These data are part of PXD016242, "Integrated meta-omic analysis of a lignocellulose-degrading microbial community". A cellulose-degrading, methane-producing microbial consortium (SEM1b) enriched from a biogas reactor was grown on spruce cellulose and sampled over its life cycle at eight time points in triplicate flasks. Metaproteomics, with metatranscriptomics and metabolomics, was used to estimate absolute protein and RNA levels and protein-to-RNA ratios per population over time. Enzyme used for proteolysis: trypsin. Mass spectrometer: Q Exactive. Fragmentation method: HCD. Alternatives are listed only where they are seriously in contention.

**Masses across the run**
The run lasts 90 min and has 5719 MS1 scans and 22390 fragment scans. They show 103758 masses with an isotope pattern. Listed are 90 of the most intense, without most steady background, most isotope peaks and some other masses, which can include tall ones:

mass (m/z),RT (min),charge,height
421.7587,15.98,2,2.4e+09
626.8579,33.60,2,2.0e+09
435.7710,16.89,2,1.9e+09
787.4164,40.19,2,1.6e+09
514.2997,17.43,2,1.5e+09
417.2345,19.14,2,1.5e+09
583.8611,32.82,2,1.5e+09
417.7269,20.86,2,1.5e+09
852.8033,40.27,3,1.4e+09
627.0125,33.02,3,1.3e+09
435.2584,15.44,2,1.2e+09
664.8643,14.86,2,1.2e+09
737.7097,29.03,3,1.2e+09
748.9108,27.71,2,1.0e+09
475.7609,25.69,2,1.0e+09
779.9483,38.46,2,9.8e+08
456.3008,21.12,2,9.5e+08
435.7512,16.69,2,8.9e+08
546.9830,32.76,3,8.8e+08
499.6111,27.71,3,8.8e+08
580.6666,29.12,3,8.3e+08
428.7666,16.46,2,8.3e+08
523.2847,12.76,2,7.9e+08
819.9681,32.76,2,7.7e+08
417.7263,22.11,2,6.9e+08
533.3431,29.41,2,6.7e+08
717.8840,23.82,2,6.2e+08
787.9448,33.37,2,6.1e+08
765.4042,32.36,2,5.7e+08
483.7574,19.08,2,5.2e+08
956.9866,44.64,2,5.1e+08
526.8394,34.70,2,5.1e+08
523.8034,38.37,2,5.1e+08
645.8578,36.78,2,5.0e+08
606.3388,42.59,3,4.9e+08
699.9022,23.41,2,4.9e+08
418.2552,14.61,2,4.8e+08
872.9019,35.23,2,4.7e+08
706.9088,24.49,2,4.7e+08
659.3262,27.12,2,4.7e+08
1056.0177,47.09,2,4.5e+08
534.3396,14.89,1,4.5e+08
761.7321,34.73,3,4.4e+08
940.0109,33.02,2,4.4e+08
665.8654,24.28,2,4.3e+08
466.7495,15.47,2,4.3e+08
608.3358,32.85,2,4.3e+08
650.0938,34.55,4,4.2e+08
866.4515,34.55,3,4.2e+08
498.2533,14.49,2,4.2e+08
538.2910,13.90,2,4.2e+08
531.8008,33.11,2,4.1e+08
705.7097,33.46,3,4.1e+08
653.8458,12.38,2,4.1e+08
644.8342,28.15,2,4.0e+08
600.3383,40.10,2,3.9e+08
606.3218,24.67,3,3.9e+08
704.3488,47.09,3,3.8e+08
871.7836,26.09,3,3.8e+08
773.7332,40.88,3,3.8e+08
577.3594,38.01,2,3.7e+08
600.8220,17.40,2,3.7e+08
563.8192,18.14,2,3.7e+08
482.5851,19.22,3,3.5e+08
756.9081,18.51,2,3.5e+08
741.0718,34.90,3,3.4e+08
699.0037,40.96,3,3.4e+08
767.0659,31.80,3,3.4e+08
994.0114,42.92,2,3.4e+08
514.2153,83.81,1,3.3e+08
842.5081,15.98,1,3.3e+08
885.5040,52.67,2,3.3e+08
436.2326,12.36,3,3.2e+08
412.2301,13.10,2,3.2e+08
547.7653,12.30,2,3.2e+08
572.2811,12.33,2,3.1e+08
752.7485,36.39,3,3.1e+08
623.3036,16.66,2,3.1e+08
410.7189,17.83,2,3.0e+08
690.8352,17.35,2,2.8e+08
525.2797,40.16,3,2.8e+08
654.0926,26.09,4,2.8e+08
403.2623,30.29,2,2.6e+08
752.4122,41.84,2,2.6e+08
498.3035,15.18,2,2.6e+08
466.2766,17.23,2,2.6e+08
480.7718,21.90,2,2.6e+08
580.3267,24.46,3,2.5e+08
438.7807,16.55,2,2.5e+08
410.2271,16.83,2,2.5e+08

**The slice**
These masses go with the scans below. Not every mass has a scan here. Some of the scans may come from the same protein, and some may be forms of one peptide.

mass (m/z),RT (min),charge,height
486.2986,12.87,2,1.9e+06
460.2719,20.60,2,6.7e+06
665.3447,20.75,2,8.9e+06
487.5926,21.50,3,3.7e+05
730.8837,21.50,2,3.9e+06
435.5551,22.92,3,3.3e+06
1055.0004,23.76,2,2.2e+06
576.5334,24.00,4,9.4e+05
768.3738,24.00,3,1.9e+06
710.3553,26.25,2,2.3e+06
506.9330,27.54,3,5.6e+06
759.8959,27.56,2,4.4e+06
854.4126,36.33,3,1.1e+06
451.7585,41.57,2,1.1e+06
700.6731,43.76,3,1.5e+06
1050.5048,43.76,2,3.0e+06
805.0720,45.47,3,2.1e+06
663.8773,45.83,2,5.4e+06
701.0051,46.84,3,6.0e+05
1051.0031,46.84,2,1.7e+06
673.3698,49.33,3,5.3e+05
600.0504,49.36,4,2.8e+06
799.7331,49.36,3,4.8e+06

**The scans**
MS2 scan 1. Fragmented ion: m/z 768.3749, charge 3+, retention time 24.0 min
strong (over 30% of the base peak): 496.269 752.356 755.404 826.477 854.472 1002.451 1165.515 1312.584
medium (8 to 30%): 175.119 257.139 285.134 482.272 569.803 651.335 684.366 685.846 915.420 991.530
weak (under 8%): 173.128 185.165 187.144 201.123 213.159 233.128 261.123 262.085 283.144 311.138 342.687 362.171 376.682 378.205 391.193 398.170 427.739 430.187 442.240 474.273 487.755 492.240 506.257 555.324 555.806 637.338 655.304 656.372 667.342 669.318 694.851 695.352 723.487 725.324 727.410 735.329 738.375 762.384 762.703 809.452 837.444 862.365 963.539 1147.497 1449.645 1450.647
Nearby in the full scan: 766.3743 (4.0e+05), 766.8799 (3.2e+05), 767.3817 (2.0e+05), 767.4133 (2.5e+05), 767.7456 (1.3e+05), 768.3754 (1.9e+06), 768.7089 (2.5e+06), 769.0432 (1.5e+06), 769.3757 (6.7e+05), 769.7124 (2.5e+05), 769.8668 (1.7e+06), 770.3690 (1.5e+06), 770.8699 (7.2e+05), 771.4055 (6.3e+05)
Putative peptide: RGVEIEAVHFYSYPYTSER
Est. probability: 99%
Ion assignments:
175.12	y1
233.13	int YP-CO
257.14	int HF-CO
261.12	int YP
283.14	int FY-CO
285.13	int HF
311.14	int FY
342.69	b6 2+
362.17	int PYT
376.68	y6 2+
378.21	b7 2+
391.19	y3
398.17	int FYS
427.74	b8 2+
442.24	b4
487.76	b9-NH3 2+
492.24	y4
496.27	b9 2+
555.32	b5
569.80	b10 2+
651.34	b11 2+
655.30	y5
656.37	a6
667.34	b6-NH3
684.37	b6
685.85	b12-H2O 2+
694.85	b12 2+
695.35	b12 2+ 13C
725.32	y11 2+
727.41	a7
735.33	y6-NH3
738.38	b7-NH3
752.36	y6
755.40	b7
762.70	prec-NH3 3+
826.48	a8
837.44	b8-NH3
854.47	b8
915.42	y7
963.54	a9
991.53	b9
1002.45	y8
1147.50	y9-H2O
1165.52	y9
1312.58	y10
1449.65	y11
1450.65	y11 13C

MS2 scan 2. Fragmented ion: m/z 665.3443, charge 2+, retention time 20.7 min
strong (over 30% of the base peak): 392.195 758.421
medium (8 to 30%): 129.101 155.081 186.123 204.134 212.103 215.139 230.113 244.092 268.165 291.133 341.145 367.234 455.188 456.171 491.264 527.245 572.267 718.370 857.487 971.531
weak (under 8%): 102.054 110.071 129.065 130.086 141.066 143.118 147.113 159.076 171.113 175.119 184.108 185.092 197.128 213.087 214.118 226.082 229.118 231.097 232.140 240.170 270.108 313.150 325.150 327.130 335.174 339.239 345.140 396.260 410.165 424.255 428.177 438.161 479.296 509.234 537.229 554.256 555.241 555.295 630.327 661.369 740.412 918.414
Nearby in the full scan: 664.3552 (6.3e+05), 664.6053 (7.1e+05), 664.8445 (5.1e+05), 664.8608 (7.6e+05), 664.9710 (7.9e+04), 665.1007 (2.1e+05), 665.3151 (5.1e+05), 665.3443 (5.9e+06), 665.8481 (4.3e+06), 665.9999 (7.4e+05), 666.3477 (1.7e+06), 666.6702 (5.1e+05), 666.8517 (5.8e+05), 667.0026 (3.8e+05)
Putative peptide: AGTENVPGIVGMGK
Est. probability: 99%
Ion assignments:
102.05	E immonium
129.07	b2
129.10	y1-H2O
130.09	y1-NH3
141.07	int GT-H2O
143.12	int GI-CO
147.11	y1
155.08	int PG
159.08	int GT
171.11	int GI
186.12	y2-H2O
197.13	int VP
204.13	y2
212.10	b3-H2O
213.09	int TE-H2O
214.12	int NV
226.08	int EN-H2O
230.11	b3
231.10	int TE
244.09	int EN
268.17	int PGI
327.13	int TEN-H2O
335.17	y3
341.15	b4-H2O
345.14	int TEN
367.23	int VPGI
392.20	y4
424.26	int PGIVG
455.19	b5-H2O
456.17	b5-NH3
491.26	y5
554.26	b6-H2O
555.24	b6-NH3
555.30	int PGIVGM
572.27	b6
661.37	y7
758.42	y8
857.49	y9
971.53	y10

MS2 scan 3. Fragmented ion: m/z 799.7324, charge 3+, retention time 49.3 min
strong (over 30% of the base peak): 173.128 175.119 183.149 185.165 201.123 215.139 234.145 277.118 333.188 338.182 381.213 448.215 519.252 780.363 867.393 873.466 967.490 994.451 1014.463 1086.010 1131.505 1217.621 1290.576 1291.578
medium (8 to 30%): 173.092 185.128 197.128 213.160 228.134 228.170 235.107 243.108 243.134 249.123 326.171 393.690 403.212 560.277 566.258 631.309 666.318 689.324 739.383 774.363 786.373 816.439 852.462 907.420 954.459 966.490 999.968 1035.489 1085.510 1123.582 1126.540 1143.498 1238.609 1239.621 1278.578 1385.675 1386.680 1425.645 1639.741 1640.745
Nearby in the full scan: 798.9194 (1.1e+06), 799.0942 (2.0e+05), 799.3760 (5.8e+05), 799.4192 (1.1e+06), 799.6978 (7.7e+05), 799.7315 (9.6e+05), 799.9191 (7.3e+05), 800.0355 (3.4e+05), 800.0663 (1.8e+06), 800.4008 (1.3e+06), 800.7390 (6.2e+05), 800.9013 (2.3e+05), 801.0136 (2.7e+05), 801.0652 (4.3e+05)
Putative peptide: ELTAYDLNFISIDKLEEPMR
Est. probability: 90%
Ion assignments:
175.12	y1
215.14	a2
243.13	b2
326.17	b3-H2O
403.21	y3
739.38	y12 2+
1217.62	y10

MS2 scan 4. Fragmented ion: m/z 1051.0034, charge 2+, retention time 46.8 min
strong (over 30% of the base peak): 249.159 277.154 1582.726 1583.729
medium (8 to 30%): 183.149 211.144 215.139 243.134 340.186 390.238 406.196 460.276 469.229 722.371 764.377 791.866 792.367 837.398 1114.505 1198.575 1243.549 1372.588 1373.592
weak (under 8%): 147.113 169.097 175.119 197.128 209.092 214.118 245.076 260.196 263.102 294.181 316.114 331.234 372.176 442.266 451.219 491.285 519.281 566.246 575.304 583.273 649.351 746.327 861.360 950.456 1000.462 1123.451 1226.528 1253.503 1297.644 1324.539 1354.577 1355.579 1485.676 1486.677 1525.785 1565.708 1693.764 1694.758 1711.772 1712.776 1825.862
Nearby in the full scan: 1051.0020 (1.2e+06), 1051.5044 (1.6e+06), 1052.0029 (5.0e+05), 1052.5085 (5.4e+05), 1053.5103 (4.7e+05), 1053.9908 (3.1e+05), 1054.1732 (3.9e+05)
Putative peptide: IYIEPLEENYDFDEALK
Est. probability: 99%
Ion assignments:
147.11	y1
183.15	int PL-CO
211.14	int PL
215.14	int IE-CO
243.13	int IE
245.08	int DE
249.16	a2
260.20	y2
263.10	int DF
277.15	b2
316.11	int DEA
331.23	y3
340.19	int IEP
372.18	int LEE
390.24	b3
406.20	int YIE
442.27	y4-H2O
460.28	y4
469.23	int EPLE
491.29	a4
519.28	b4
575.30	y5
583.27	int PLEEN
722.37	y6
791.87	y13 2+
792.37	y13 2+ 13C
837.40	y7
1000.46	y8
1114.51	y9
1226.53	y10-NH3
1243.55	y10
1354.58	y11-H2O
1355.58	y11-H2O 13C
1372.59	y11
1373.59	y11 13C
1485.68	y12
1486.68	y12 13C
1565.71	y13-NH3
1582.73	y13
1583.73	y13 13C
1693.76	y14-H2O
1694.76	y14-H2O 13C
1711.77	y14
1712.78	y14 13C

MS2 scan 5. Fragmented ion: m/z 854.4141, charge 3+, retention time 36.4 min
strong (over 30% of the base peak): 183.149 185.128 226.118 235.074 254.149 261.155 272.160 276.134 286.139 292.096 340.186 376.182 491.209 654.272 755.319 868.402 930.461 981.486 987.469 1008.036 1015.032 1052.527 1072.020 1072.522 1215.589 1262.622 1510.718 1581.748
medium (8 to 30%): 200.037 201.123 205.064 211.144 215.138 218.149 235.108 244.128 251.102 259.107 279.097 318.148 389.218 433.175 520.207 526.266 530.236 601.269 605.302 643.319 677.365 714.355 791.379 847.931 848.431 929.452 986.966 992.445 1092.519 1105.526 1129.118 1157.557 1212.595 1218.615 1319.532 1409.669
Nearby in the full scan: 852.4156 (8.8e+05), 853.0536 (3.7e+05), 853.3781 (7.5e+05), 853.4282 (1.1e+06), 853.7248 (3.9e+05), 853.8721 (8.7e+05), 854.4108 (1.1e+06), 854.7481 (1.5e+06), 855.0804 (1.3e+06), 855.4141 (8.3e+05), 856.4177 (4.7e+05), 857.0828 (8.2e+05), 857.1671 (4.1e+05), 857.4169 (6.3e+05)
Putative peptide: ALSM[Oxidation]GIDYIATGHYAIITYDDNK
Est. probability: 99%
Ion assignments:
185.13	b2
201.12	int LS
205.06	int M[Oxidation]G
215.14	int IT
235.07	int SM[Oxidation]
235.11	int YA
244.13	y2-NH3
251.10	int DY-CO
254.15	b3-H2O
261.16	y2
272.16	b3
279.10	int DY
286.14	int GID
292.10	int SM[Oxidation]G
318.15	int M[Oxidation]GI
376.18	y3
433.18	int M[Oxidation]GID
491.21	y4
654.27	y5
755.32	y6
791.38	y14 2+
868.40	y7
929.45	y16 2+
981.49	y8
986.97	y17 2+
987.47	y17 2+ 13C
1052.53	y9
1072.02	y19 2+
1072.52	y19 2+ 13C
1215.59	y10
1409.67	y12
1510.72	y13
1581.75	y14

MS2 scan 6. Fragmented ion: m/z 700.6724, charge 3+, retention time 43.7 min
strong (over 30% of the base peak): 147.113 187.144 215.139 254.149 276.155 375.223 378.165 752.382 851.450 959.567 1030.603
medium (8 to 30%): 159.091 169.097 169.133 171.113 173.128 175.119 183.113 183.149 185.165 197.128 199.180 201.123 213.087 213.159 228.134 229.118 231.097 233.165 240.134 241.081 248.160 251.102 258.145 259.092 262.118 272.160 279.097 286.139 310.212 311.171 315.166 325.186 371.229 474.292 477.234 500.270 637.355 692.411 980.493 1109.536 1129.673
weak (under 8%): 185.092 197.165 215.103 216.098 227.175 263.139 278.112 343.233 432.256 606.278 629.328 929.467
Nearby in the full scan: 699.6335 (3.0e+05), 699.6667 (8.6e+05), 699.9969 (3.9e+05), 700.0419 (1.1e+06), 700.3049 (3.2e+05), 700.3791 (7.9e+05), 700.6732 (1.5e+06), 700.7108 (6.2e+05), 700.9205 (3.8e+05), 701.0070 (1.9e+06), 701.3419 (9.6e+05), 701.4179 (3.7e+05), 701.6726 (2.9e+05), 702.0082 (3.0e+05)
Putative peptide: LSLGEFNTEEEVDYVVEK
Est. probability: 99%
Ion assignments:
147.11	y1
173.13	a2
183.11	b2-H2O
201.12	b2
258.15	y2-H2O
276.16	y2
343.23	a4
371.23	b4
375.22	y3
378.17	int VDY
474.29	y4
477.23	int VDYV
500.27	b5
629.33	b6-H2O
637.36	y5
752.38	y6
851.45	y7
980.49	y8
1109.54	y9

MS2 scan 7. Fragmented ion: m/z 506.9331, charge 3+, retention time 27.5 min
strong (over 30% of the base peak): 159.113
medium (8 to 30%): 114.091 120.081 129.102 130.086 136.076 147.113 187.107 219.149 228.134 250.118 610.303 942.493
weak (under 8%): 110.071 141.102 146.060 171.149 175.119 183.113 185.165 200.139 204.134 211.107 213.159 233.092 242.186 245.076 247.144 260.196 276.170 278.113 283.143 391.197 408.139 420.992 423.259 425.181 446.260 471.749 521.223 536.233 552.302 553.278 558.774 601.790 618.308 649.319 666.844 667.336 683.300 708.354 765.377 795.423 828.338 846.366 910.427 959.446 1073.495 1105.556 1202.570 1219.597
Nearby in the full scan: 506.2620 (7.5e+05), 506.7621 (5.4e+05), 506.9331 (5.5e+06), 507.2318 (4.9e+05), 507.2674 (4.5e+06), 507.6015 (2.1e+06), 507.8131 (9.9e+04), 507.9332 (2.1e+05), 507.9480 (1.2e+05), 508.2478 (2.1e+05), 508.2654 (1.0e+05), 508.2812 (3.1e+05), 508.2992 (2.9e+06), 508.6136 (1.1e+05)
Putative peptide: SVINYFKDEYLK
Est. probability: 99%
Ion assignments:
120.08	F immonium
129.10	y1-H2O
130.09	y1-NH3
136.08	Y immonium
147.11	y1
159.11	a2
185.17	int VI-CO
187.11	b2
200.14	int IN-CO
213.16	int VI
228.13	int IN
242.19	y2-H2O
245.08	int DE
250.12	int NY-CO
260.20	y2
276.17	int FK
278.11	int NY
391.20	int INY
408.14	int DEY
423.26	y3
425.18	int NYF
471.75	y7 2+
521.22	int DEYL
536.23	int KDEY
552.30	y4
553.28	y8 2+
601.79	y9-NH3 2+
610.30	y9 2+
649.32	y5-H2O
666.84	y10 2+
795.42	y6
942.49	y7
1105.56	y8
1202.57	y9-NH3
1219.60	y9

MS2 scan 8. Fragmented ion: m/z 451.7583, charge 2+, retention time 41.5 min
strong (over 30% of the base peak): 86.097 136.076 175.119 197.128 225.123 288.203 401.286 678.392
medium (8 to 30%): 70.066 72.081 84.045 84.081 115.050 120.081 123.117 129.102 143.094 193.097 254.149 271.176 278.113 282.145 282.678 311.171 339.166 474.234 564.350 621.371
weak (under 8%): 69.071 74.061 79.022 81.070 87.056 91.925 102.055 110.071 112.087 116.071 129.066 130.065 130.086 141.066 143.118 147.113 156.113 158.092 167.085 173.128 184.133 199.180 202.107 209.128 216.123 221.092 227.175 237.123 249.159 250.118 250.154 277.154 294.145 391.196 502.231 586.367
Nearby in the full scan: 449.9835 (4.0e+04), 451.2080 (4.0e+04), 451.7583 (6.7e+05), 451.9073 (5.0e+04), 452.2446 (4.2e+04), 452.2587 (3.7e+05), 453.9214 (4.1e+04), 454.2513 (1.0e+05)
Putative peptide: [Gln->pyro-Glu]-QLGGYILR
Est. probability: 99%
Ion assignments:
84.05	a1
86.10	L/I immonium
87.06	int GG-CO
112.09	R-NH3 immonium
115.05	int GG
136.08	Y immonium
158.09	y1-NH3
175.12	y1
193.10	int GY-CO
197.13	a2
199.18	int IL-CO
221.09	int GY
225.12	b2
227.18	int IL
249.16	int YI-CO
254.15	a3
271.18	y2-NH3
277.15	int YI
278.11	int GGY
282.15	b3
282.68	y4 2+
288.20	y2
311.17	a4
339.17	b4
391.20	int LGGY
401.29	y3
474.23	a5
502.23	b5
564.35	y4
621.37	y5
678.39	y6

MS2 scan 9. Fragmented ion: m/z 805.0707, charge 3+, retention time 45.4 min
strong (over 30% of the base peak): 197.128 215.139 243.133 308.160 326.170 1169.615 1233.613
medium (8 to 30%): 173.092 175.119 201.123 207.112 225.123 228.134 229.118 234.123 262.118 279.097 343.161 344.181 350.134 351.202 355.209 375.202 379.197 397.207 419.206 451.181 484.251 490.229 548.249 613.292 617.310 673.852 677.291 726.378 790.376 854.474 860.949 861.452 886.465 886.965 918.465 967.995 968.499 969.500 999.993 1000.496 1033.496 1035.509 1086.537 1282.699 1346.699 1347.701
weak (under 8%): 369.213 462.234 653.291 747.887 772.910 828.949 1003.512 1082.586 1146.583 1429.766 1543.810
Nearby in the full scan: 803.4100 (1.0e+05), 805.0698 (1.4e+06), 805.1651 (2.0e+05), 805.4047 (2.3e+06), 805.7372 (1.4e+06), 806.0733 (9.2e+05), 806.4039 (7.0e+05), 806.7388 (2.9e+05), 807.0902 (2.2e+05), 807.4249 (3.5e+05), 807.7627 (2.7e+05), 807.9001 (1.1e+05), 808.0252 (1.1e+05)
Against scan 3, the neutral mass is about 16.01 Da heavier. Shared peaks include that scan's b2 and y1. Shifted by that mass: scan 3's y10 to 1233.61.
Putative peptide: ELTAYDLNFISIDKLEEPM[Oxidation]R
Est. probability: 99%
Ion assignments:
173.09	int TA
175.12	y1
201.12	int IS
215.14	a2
225.12	b2-H2O
228.13	int LN
229.12	int DL
234.12	int NF-CO
243.13	b2
262.12	int NF
279.10	int YD
326.17	b3-H2O
343.16	int DLN
344.18	b3
350.13	int AYD
355.21	y3-CH4SO
375.20	int LNF
397.21	b4-H2O
419.21	y3
451.18	int TAYD
462.23	int NFIS
484.25	y4-CH4SO
490.23	int DLNF
548.25	y4
613.29	y5-CH4SO
617.31	y10 2+
673.85	y11 2+
677.29	y5
726.38	y6-CH4SO
790.38	y6
828.95	y14-CH4SO 2+
854.47	y7-CH4SO
860.95	y14 2+
861.45	y14 2+ 13C
918.47	y7
968.00	y16-CH4SO 2+
968.50	y16-CH4SO 2+ 13C
969.50	y8-CH4SO
999.99	y16 2+
1000.50	y16 2+ 13C
1003.51	y17-CH4SO 2+
1033.50	y8
1035.51	y17 2+
1082.59	y9-CH4SO
1146.58	y9
1169.62	y10-CH4SO
1233.61	y10
1282.70	y11-CH4SO
1346.70	y11
1347.70	y11 13C
1429.77	y12-CH4SO
1543.81	y13-CH4SO

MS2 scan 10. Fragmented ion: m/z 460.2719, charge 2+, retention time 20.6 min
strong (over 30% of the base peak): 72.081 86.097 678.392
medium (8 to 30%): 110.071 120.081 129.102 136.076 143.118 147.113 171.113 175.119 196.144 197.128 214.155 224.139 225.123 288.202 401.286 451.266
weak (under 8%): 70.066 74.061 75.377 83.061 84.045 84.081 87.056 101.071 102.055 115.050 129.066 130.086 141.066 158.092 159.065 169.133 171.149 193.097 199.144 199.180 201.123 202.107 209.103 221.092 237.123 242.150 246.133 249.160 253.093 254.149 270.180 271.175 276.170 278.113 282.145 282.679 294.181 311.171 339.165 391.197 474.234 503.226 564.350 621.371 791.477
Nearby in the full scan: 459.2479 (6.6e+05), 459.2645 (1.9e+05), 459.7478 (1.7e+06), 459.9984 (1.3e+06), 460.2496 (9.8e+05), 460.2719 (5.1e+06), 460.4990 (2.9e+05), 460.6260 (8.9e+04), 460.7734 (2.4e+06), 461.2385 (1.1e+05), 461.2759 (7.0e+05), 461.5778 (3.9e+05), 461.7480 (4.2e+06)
Against scan 8, the neutral mass is about 17.03 Da heavier. The peaks in common include scan 8's y1, y2, y3, y4, y4 2+, y5 and y6. Moved by the same mass: that scan's b2 to 242.15.
Putative peptide: QLGGYILR
Est. probability: 99%
Ion assignments:
84.05	Q-NH3 immonium
86.10	L/I immonium
87.06	int GG-CO
101.07	a1
115.05	int GG
136.08	Y immonium
143.12	int LG-CO
158.09	y1-NH3
171.11	int LG
175.12	y1
193.10	int GY-CO
214.16	a2
221.09	int GY
224.14	b2-H2O
225.12	b2-NH3
242.15	b2
271.18	a3
278.11	int GGY
282.15	b3-NH3
282.68	y4 2+
288.20	y2
339.17	b4-NH3
391.20	int LGGY
401.29	y3
451.27	prec-H2O 2+
564.35	y4
621.37	y5
678.39	y6
791.48	y7

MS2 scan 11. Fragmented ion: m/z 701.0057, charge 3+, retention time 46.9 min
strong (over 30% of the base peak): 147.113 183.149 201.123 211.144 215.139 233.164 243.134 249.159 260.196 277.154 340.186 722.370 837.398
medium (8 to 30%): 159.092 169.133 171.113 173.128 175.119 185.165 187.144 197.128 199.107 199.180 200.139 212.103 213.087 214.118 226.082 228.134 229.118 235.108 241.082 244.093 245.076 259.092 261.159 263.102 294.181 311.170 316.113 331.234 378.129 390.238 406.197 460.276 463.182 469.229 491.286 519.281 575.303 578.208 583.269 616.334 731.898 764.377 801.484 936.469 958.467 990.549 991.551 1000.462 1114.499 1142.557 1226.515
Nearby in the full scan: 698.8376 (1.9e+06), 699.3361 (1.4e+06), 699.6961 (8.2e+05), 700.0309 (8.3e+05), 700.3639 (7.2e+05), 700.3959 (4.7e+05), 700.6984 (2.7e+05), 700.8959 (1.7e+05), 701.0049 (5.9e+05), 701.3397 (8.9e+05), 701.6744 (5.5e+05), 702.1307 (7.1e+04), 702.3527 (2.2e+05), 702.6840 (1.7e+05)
Same neutral mass as scan 4, in a different charge state and at about the same time. Shared peaks include that scan's y2, y3, y4, y5, y6, y7, y8 and y9.
Putative peptide: IYIEPLEENYDFDEALK
Est. probability: 99%
Ion assignments:
147.11	y1
183.15	int PL-CO
211.14	int PL
215.14	int IE-CO
226.08	int EN-H2O
235.11	int DF-CO
241.08	int EE-H2O
243.13	int IE
244.09	int EN
245.08	int DE
249.16	a2
259.09	int EE
260.20	y2
263.10	int DF
277.15	b2
316.11	int DEA
331.23	y3
340.19	int IEP
378.13	int DFD
390.24	b3
406.20	int YIE
460.28	y4
463.18	int FDEA
469.23	int EPLE
491.29	a4
519.28	b4
575.30	y5
583.27	int PLEEN
616.33	b5
722.37	y6
837.40	y7
1000.46	y8
1114.50	y9
1226.52	y10-NH3

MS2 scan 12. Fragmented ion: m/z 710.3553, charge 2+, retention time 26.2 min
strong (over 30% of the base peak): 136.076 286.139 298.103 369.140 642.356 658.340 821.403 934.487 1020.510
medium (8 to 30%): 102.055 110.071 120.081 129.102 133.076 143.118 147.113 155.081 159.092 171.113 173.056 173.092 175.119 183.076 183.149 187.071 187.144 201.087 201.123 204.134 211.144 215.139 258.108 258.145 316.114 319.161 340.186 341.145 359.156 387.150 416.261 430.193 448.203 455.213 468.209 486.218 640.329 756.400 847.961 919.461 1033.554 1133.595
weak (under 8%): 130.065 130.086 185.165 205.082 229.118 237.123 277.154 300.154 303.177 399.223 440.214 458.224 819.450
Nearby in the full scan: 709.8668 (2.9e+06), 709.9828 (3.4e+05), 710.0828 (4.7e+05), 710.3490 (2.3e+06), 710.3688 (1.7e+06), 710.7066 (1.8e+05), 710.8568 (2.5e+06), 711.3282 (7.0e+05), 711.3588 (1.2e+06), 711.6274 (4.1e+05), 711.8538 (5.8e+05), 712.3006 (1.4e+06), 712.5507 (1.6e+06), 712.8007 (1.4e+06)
Putative peptide: EADAVIYPLEDGK
Est. probability: 99%
Ion assignments:
102.06	a1
129.10	y1-H2O
130.09	y1-NH3
136.08	Y immonium
143.12	int AV-CO
147.11	y1
171.11	int AV
173.09	a2
183.08	b2-H2O
183.15	int PL-CO
187.07	int AD
201.09	b2
204.13	y2
211.14	int PL
258.11	int ADA
277.15	int IY
298.10	b3-H2O
316.11	b3
319.16	y3
340.19	int PLE
359.16	a4
369.14	b4-H2O
387.15	b4
430.19	y4-H2O
448.20	y4
455.21	int PLED
458.22	a5
468.21	b5-H2O
486.22	b5
640.33	y6-H2O
658.34	y6
821.40	y7
934.49	y8
1033.55	y9
Probably mixed in: DGIITYNPEIQR (2+, m/z 709.87): b2 173.06, y1 175.12, b3 286.14, y2 303.18, b4 399.22, y3 416.26, y5 642.36, y6 756.40, y7 919.46, y8 1020.51, y9 1133.60

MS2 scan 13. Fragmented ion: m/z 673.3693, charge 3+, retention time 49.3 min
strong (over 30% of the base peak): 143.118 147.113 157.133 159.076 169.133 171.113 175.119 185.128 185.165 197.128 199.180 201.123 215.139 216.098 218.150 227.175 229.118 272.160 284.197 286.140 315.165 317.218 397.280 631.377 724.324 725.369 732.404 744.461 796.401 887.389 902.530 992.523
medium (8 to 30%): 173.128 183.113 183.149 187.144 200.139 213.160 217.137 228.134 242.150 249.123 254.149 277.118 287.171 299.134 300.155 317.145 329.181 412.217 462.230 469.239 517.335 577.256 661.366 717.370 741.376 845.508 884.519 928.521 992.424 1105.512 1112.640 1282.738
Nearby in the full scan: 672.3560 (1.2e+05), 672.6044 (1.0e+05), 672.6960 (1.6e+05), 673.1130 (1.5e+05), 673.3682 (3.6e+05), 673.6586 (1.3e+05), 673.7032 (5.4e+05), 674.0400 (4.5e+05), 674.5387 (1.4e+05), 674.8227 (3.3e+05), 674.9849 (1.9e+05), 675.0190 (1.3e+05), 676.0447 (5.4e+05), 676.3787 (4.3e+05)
Putative peptide: AVLLLSGGIDSPVAGW[Trp->Kynurenin]M[Oxidation]IAK
Est. probability: 40%
Close rivals: none of these - 60%
Ion assignments:
143.12	a2
147.11	y1
171.11	b2
200.14	y2-H2O
201.12	y2-NH3
218.15	y2
228.13	int GGI
284.20	b3
286.14	int GID
315.17	int LSGG
397.28	b4
661.37	y6-CH4SO
725.37	y6
732.40	y7-CH4SO
796.40	y7
928.52	y9-CH4SO
992.52	y9

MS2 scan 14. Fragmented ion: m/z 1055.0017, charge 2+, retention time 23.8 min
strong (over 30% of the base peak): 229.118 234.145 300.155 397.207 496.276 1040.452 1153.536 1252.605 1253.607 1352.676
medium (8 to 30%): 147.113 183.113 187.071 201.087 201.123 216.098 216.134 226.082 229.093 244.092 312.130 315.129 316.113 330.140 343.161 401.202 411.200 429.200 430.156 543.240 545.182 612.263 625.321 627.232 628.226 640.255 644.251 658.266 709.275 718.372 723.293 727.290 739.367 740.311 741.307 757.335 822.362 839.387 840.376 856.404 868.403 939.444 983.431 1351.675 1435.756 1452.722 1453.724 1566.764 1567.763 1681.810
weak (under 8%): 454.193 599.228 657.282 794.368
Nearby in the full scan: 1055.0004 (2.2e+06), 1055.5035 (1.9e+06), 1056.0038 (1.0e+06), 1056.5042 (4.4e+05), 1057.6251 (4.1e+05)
Putative peptide: IDAENNTVVLGDENEVYSK
Est. probability: 99%
Ion assignments:
147.11	y1
187.07	int DA
201.09	int AE
201.12	a2
216.10	int NT
216.13	y2-H2O
226.08	int EN-H2O
229.09	int NN
229.12	b2
234.15	y2
244.09	int EN
300.16	b3
312.13	int NNT-H2O
315.13	int AEN
316.11	int DAE
330.14	int NNT
343.16	int NEV
397.21	y3
401.20	a4
429.20	b4
430.16	int DAEN
496.28	y4
543.24	b5
625.32	y5
640.26	b6-NH3
657.28	b6
739.37	y6
741.31	b7-NH3
839.39	b8-H2O
840.38	b8-NH3
868.40	y7
939.44	b9-NH3
983.43	y8
1040.45	y9
1153.54	y10
1252.61	y11
1253.61	y11 13C
1351.68	y12
1352.68	y12 13C
1452.72	y13
1453.72	y13 13C
1566.76	y14
1567.76	y14 13C

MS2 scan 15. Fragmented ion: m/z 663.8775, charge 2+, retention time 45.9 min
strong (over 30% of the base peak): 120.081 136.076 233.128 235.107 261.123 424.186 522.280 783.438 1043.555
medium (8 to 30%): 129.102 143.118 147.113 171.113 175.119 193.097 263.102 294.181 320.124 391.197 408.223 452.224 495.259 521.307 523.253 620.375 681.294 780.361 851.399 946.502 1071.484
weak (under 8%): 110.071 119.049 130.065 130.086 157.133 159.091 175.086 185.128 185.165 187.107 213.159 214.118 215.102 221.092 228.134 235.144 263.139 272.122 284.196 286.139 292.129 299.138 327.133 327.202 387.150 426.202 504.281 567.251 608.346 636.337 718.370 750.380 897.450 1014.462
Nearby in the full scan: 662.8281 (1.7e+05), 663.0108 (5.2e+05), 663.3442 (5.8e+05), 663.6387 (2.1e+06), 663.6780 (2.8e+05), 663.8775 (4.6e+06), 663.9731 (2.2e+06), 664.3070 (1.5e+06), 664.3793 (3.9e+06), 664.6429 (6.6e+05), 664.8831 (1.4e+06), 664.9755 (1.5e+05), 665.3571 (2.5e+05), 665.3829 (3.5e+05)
Putative peptide: LGIPYYVLNFK
Est. probability: 99%
Ion assignments:
120.08	F immonium
129.10	y1-H2O
130.09	y1-NH3
136.08	Y immonium
143.12	a2
147.11	y1
171.11	b2
185.17	int VL-CO
213.16	int VL
228.13	int LN
233.13	int PY-CO
235.14	int YV-CO
261.12	int PY
263.14	int YV
284.20	b3
294.18	y2
299.14	int YY-CO
327.13	int YY
327.20	int VLN
391.20	y3-NH3
408.22	y3
424.19	int PYY
426.20	int YYV
504.28	y4-NH3
521.31	y4
522.28	y8 2+
523.25	int PYYV
620.38	y5
636.34	int PYYVL
750.38	int PYYVLN
783.44	y6
946.50	y7
1043.56	y8

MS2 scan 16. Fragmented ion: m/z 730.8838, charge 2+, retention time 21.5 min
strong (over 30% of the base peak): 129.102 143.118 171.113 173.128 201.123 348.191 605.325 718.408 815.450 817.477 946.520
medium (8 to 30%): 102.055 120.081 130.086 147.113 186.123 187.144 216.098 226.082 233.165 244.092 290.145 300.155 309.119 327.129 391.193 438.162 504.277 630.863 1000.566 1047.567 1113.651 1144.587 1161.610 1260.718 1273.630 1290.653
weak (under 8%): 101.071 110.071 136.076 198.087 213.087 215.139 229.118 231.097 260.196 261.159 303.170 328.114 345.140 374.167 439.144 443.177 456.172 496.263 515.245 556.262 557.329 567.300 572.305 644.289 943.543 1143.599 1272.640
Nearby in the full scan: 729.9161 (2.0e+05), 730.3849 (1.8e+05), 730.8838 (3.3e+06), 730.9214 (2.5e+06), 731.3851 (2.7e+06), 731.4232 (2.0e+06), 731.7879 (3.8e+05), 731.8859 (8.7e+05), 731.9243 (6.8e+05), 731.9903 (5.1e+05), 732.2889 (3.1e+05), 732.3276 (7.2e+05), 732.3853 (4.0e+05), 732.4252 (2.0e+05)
Putative peptide: AVENTEVLTITRD
Est. probability: 99%
Ion assignments:
102.06	E immonium
143.12	a2
171.11	b2
187.14	int LT-CO
198.09	int NT-H2O
201.12	int VE-CO
213.09	int TE-H2O
215.14	int LT
216.10	int NT
226.08	int EN-H2O
229.12	int VE
231.10	int TE
244.09	int EN
290.15	y2
300.16	b3
327.13	int ENT-H2O
345.14	int ENT
374.17	y3-NH3
391.19	y3
504.28	y4
515.25	b5
572.31	y10-H2O 2+
605.33	y5
644.29	b6
718.41	y6
817.48	y7
946.52	y8
1047.57	y9
1143.60	y10-H2O
1144.59	y10-NH3
1161.61	y10
1272.64	y11-H2O
1273.63	y11-NH3
1290.65	y11

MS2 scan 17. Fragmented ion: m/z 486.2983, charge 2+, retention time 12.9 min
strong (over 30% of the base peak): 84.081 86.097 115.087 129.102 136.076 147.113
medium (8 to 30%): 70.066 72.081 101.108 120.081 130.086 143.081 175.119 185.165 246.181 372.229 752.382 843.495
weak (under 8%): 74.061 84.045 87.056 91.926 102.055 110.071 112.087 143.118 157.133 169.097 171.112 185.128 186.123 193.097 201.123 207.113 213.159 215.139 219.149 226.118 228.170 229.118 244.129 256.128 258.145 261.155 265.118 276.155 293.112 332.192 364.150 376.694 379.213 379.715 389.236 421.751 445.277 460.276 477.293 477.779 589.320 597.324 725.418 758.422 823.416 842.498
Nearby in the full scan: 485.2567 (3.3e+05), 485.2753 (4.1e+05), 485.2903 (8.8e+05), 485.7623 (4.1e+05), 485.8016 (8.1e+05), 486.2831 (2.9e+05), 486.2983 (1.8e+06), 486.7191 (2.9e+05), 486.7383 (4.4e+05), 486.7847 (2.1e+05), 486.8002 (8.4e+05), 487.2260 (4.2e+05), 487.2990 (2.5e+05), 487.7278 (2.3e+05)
Putative peptide: KGLVELANK
Est. probability: 99%
Ion assignments:
72.08	V immonium
84.05	E-H2O immonium
84.08	K-NH3 immonium
86.10	L/I immonium
87.06	N immonium
101.11	a1
102.06	E immonium
129.10	y1-H2O
130.09	y1-NH3
147.11	y1
169.10	b2-NH3
186.12	b2
244.13	y2-NH3
261.16	y2
332.19	y3
445.28	y4
477.29	prec-H2O 2+
477.78	prec-NH3 2+
843.50	y8

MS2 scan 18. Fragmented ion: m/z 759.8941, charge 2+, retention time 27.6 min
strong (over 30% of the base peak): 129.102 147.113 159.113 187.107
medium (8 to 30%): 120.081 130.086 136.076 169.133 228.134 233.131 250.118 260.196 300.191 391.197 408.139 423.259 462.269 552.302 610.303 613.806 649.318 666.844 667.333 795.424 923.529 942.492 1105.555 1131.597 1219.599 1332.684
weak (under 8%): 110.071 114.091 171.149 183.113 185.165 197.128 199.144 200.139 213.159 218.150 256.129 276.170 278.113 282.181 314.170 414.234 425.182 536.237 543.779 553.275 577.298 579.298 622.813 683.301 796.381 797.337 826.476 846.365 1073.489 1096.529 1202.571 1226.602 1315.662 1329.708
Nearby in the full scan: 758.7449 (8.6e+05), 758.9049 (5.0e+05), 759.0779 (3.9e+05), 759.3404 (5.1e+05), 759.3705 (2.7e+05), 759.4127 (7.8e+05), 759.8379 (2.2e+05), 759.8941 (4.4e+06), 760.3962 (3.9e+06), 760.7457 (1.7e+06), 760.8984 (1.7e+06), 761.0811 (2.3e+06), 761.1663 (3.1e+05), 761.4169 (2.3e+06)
Same neutral mass as scan 7, in a different charge state and at about the same time. The peaks in common include scan 7's y4, y6, y7, y8, y8 2+, y9, y9 2+ and y10 2+.
Putative peptide: SVINYFKDEYLK
Est. probability: 99%
Ion assignments:
120.08	F immonium
129.10	y1-H2O
130.09	y1-NH3
136.08	Y immonium
147.11	y1
159.11	a2
185.17	int VI-CO
187.11	b2
200.14	int IN-CO
213.16	int VI
228.13	int IN
250.12	int NY-CO
260.20	y2
276.17	int FK
278.11	int NY
282.18	b3-H2O
300.19	b3
391.20	int INY
408.14	int DEY
414.23	b4
423.26	y3
425.18	int NYF
536.24	int KDEY
552.30	y4
553.28	y8 2+
577.30	b5
610.30	y9 2+
649.32	y5-H2O
666.84	y10 2+
667.33	y5
795.42	y6
942.49	y7
1096.53	b9
1105.56	y8
1202.57	y9-NH3
1219.60	y9
1315.66	y10-NH3
1332.68	y10

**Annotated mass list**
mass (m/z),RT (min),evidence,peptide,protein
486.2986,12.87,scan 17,KGLVELANK,2-aminoadipate transaminase (A0A1H3CEZ7)
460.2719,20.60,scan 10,QLGGYILR,thiI
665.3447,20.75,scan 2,AGTENVPGIVGMGK,iscS
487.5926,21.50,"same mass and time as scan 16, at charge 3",AVENTEVLTITRD,thiI
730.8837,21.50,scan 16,AVENTEVLTITRD,thiI
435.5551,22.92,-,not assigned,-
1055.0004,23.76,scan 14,IDAENNTVVLGDENEVYSK,mnmA
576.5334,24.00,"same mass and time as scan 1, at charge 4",RGVEIEAVHFYSYPYTSER,thiI
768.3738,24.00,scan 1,RGVEIEAVHFYSYPYTSER,thiI
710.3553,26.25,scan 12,EADAVIYPLEDGK,mnmA
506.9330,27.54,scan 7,SVINYFKDEYLK,mnmA
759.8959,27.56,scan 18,SVINYFKDEYLK,mnmA
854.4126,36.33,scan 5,ALSM[Oxidation]GIDYIATGHYAIITYDDNK,mnmA
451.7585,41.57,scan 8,[Gln->pyro-Glu]-QLGGYILR,thiI
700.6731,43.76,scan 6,LSLGEFNTEEEVDYVVEK,iscS
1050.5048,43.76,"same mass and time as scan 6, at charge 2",LSLGEFNTEEEVDYVVEK,iscS
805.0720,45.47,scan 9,ELTAYDLNFISIDKLEEPM[Oxidation]R,mnmA
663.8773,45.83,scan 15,LGIPYYVLNFK,mnmA
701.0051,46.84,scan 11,IYIEPLEENYDFDEALK,thiI
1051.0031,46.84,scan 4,IYIEPLEENYDFDEALK,thiI
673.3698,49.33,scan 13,AVLLLSGGIDSPVAGW[Trp->Kynurenin]M[Oxidation]IAK (only a guess),"thiI, if the peptide is right"
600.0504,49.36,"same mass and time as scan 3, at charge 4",ELTAYDLNFISIDKLEEPMR,mnmA
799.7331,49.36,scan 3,ELTAYDLNFISIDKLEEPMR,mnmA

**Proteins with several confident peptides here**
- Scans 1, 4, 8, 10, 11 and 16: 4 peptides of Probable tRNA sulfurtransferase (thiI, A3DEB6, Acetivibrio thermocellus). These scans cover residues 49-65, 130-137, 202-220 and 380-392 of its 392 residues. Scan 13 may belong here too.
- Scans 2 and 6: 2 peptides of Cysteine desulfurase IscS (iscS, A0A1H2SK07, Tepidimicrobium xylanilyticum). These scans cover residues 236-249 and 353-370 of its 392 residues.
- Scans 3, 5, 7, 9, 12, 14, 15 and 18: 6 peptides of tRNA-specific 2-thiouridylase MnmA (mnmA, A3DDC8, Acetivibrio thermocellus). These scans cover residues 68-78, 84-95, 118-140, 265-303 and 314-326 of its 359 residues.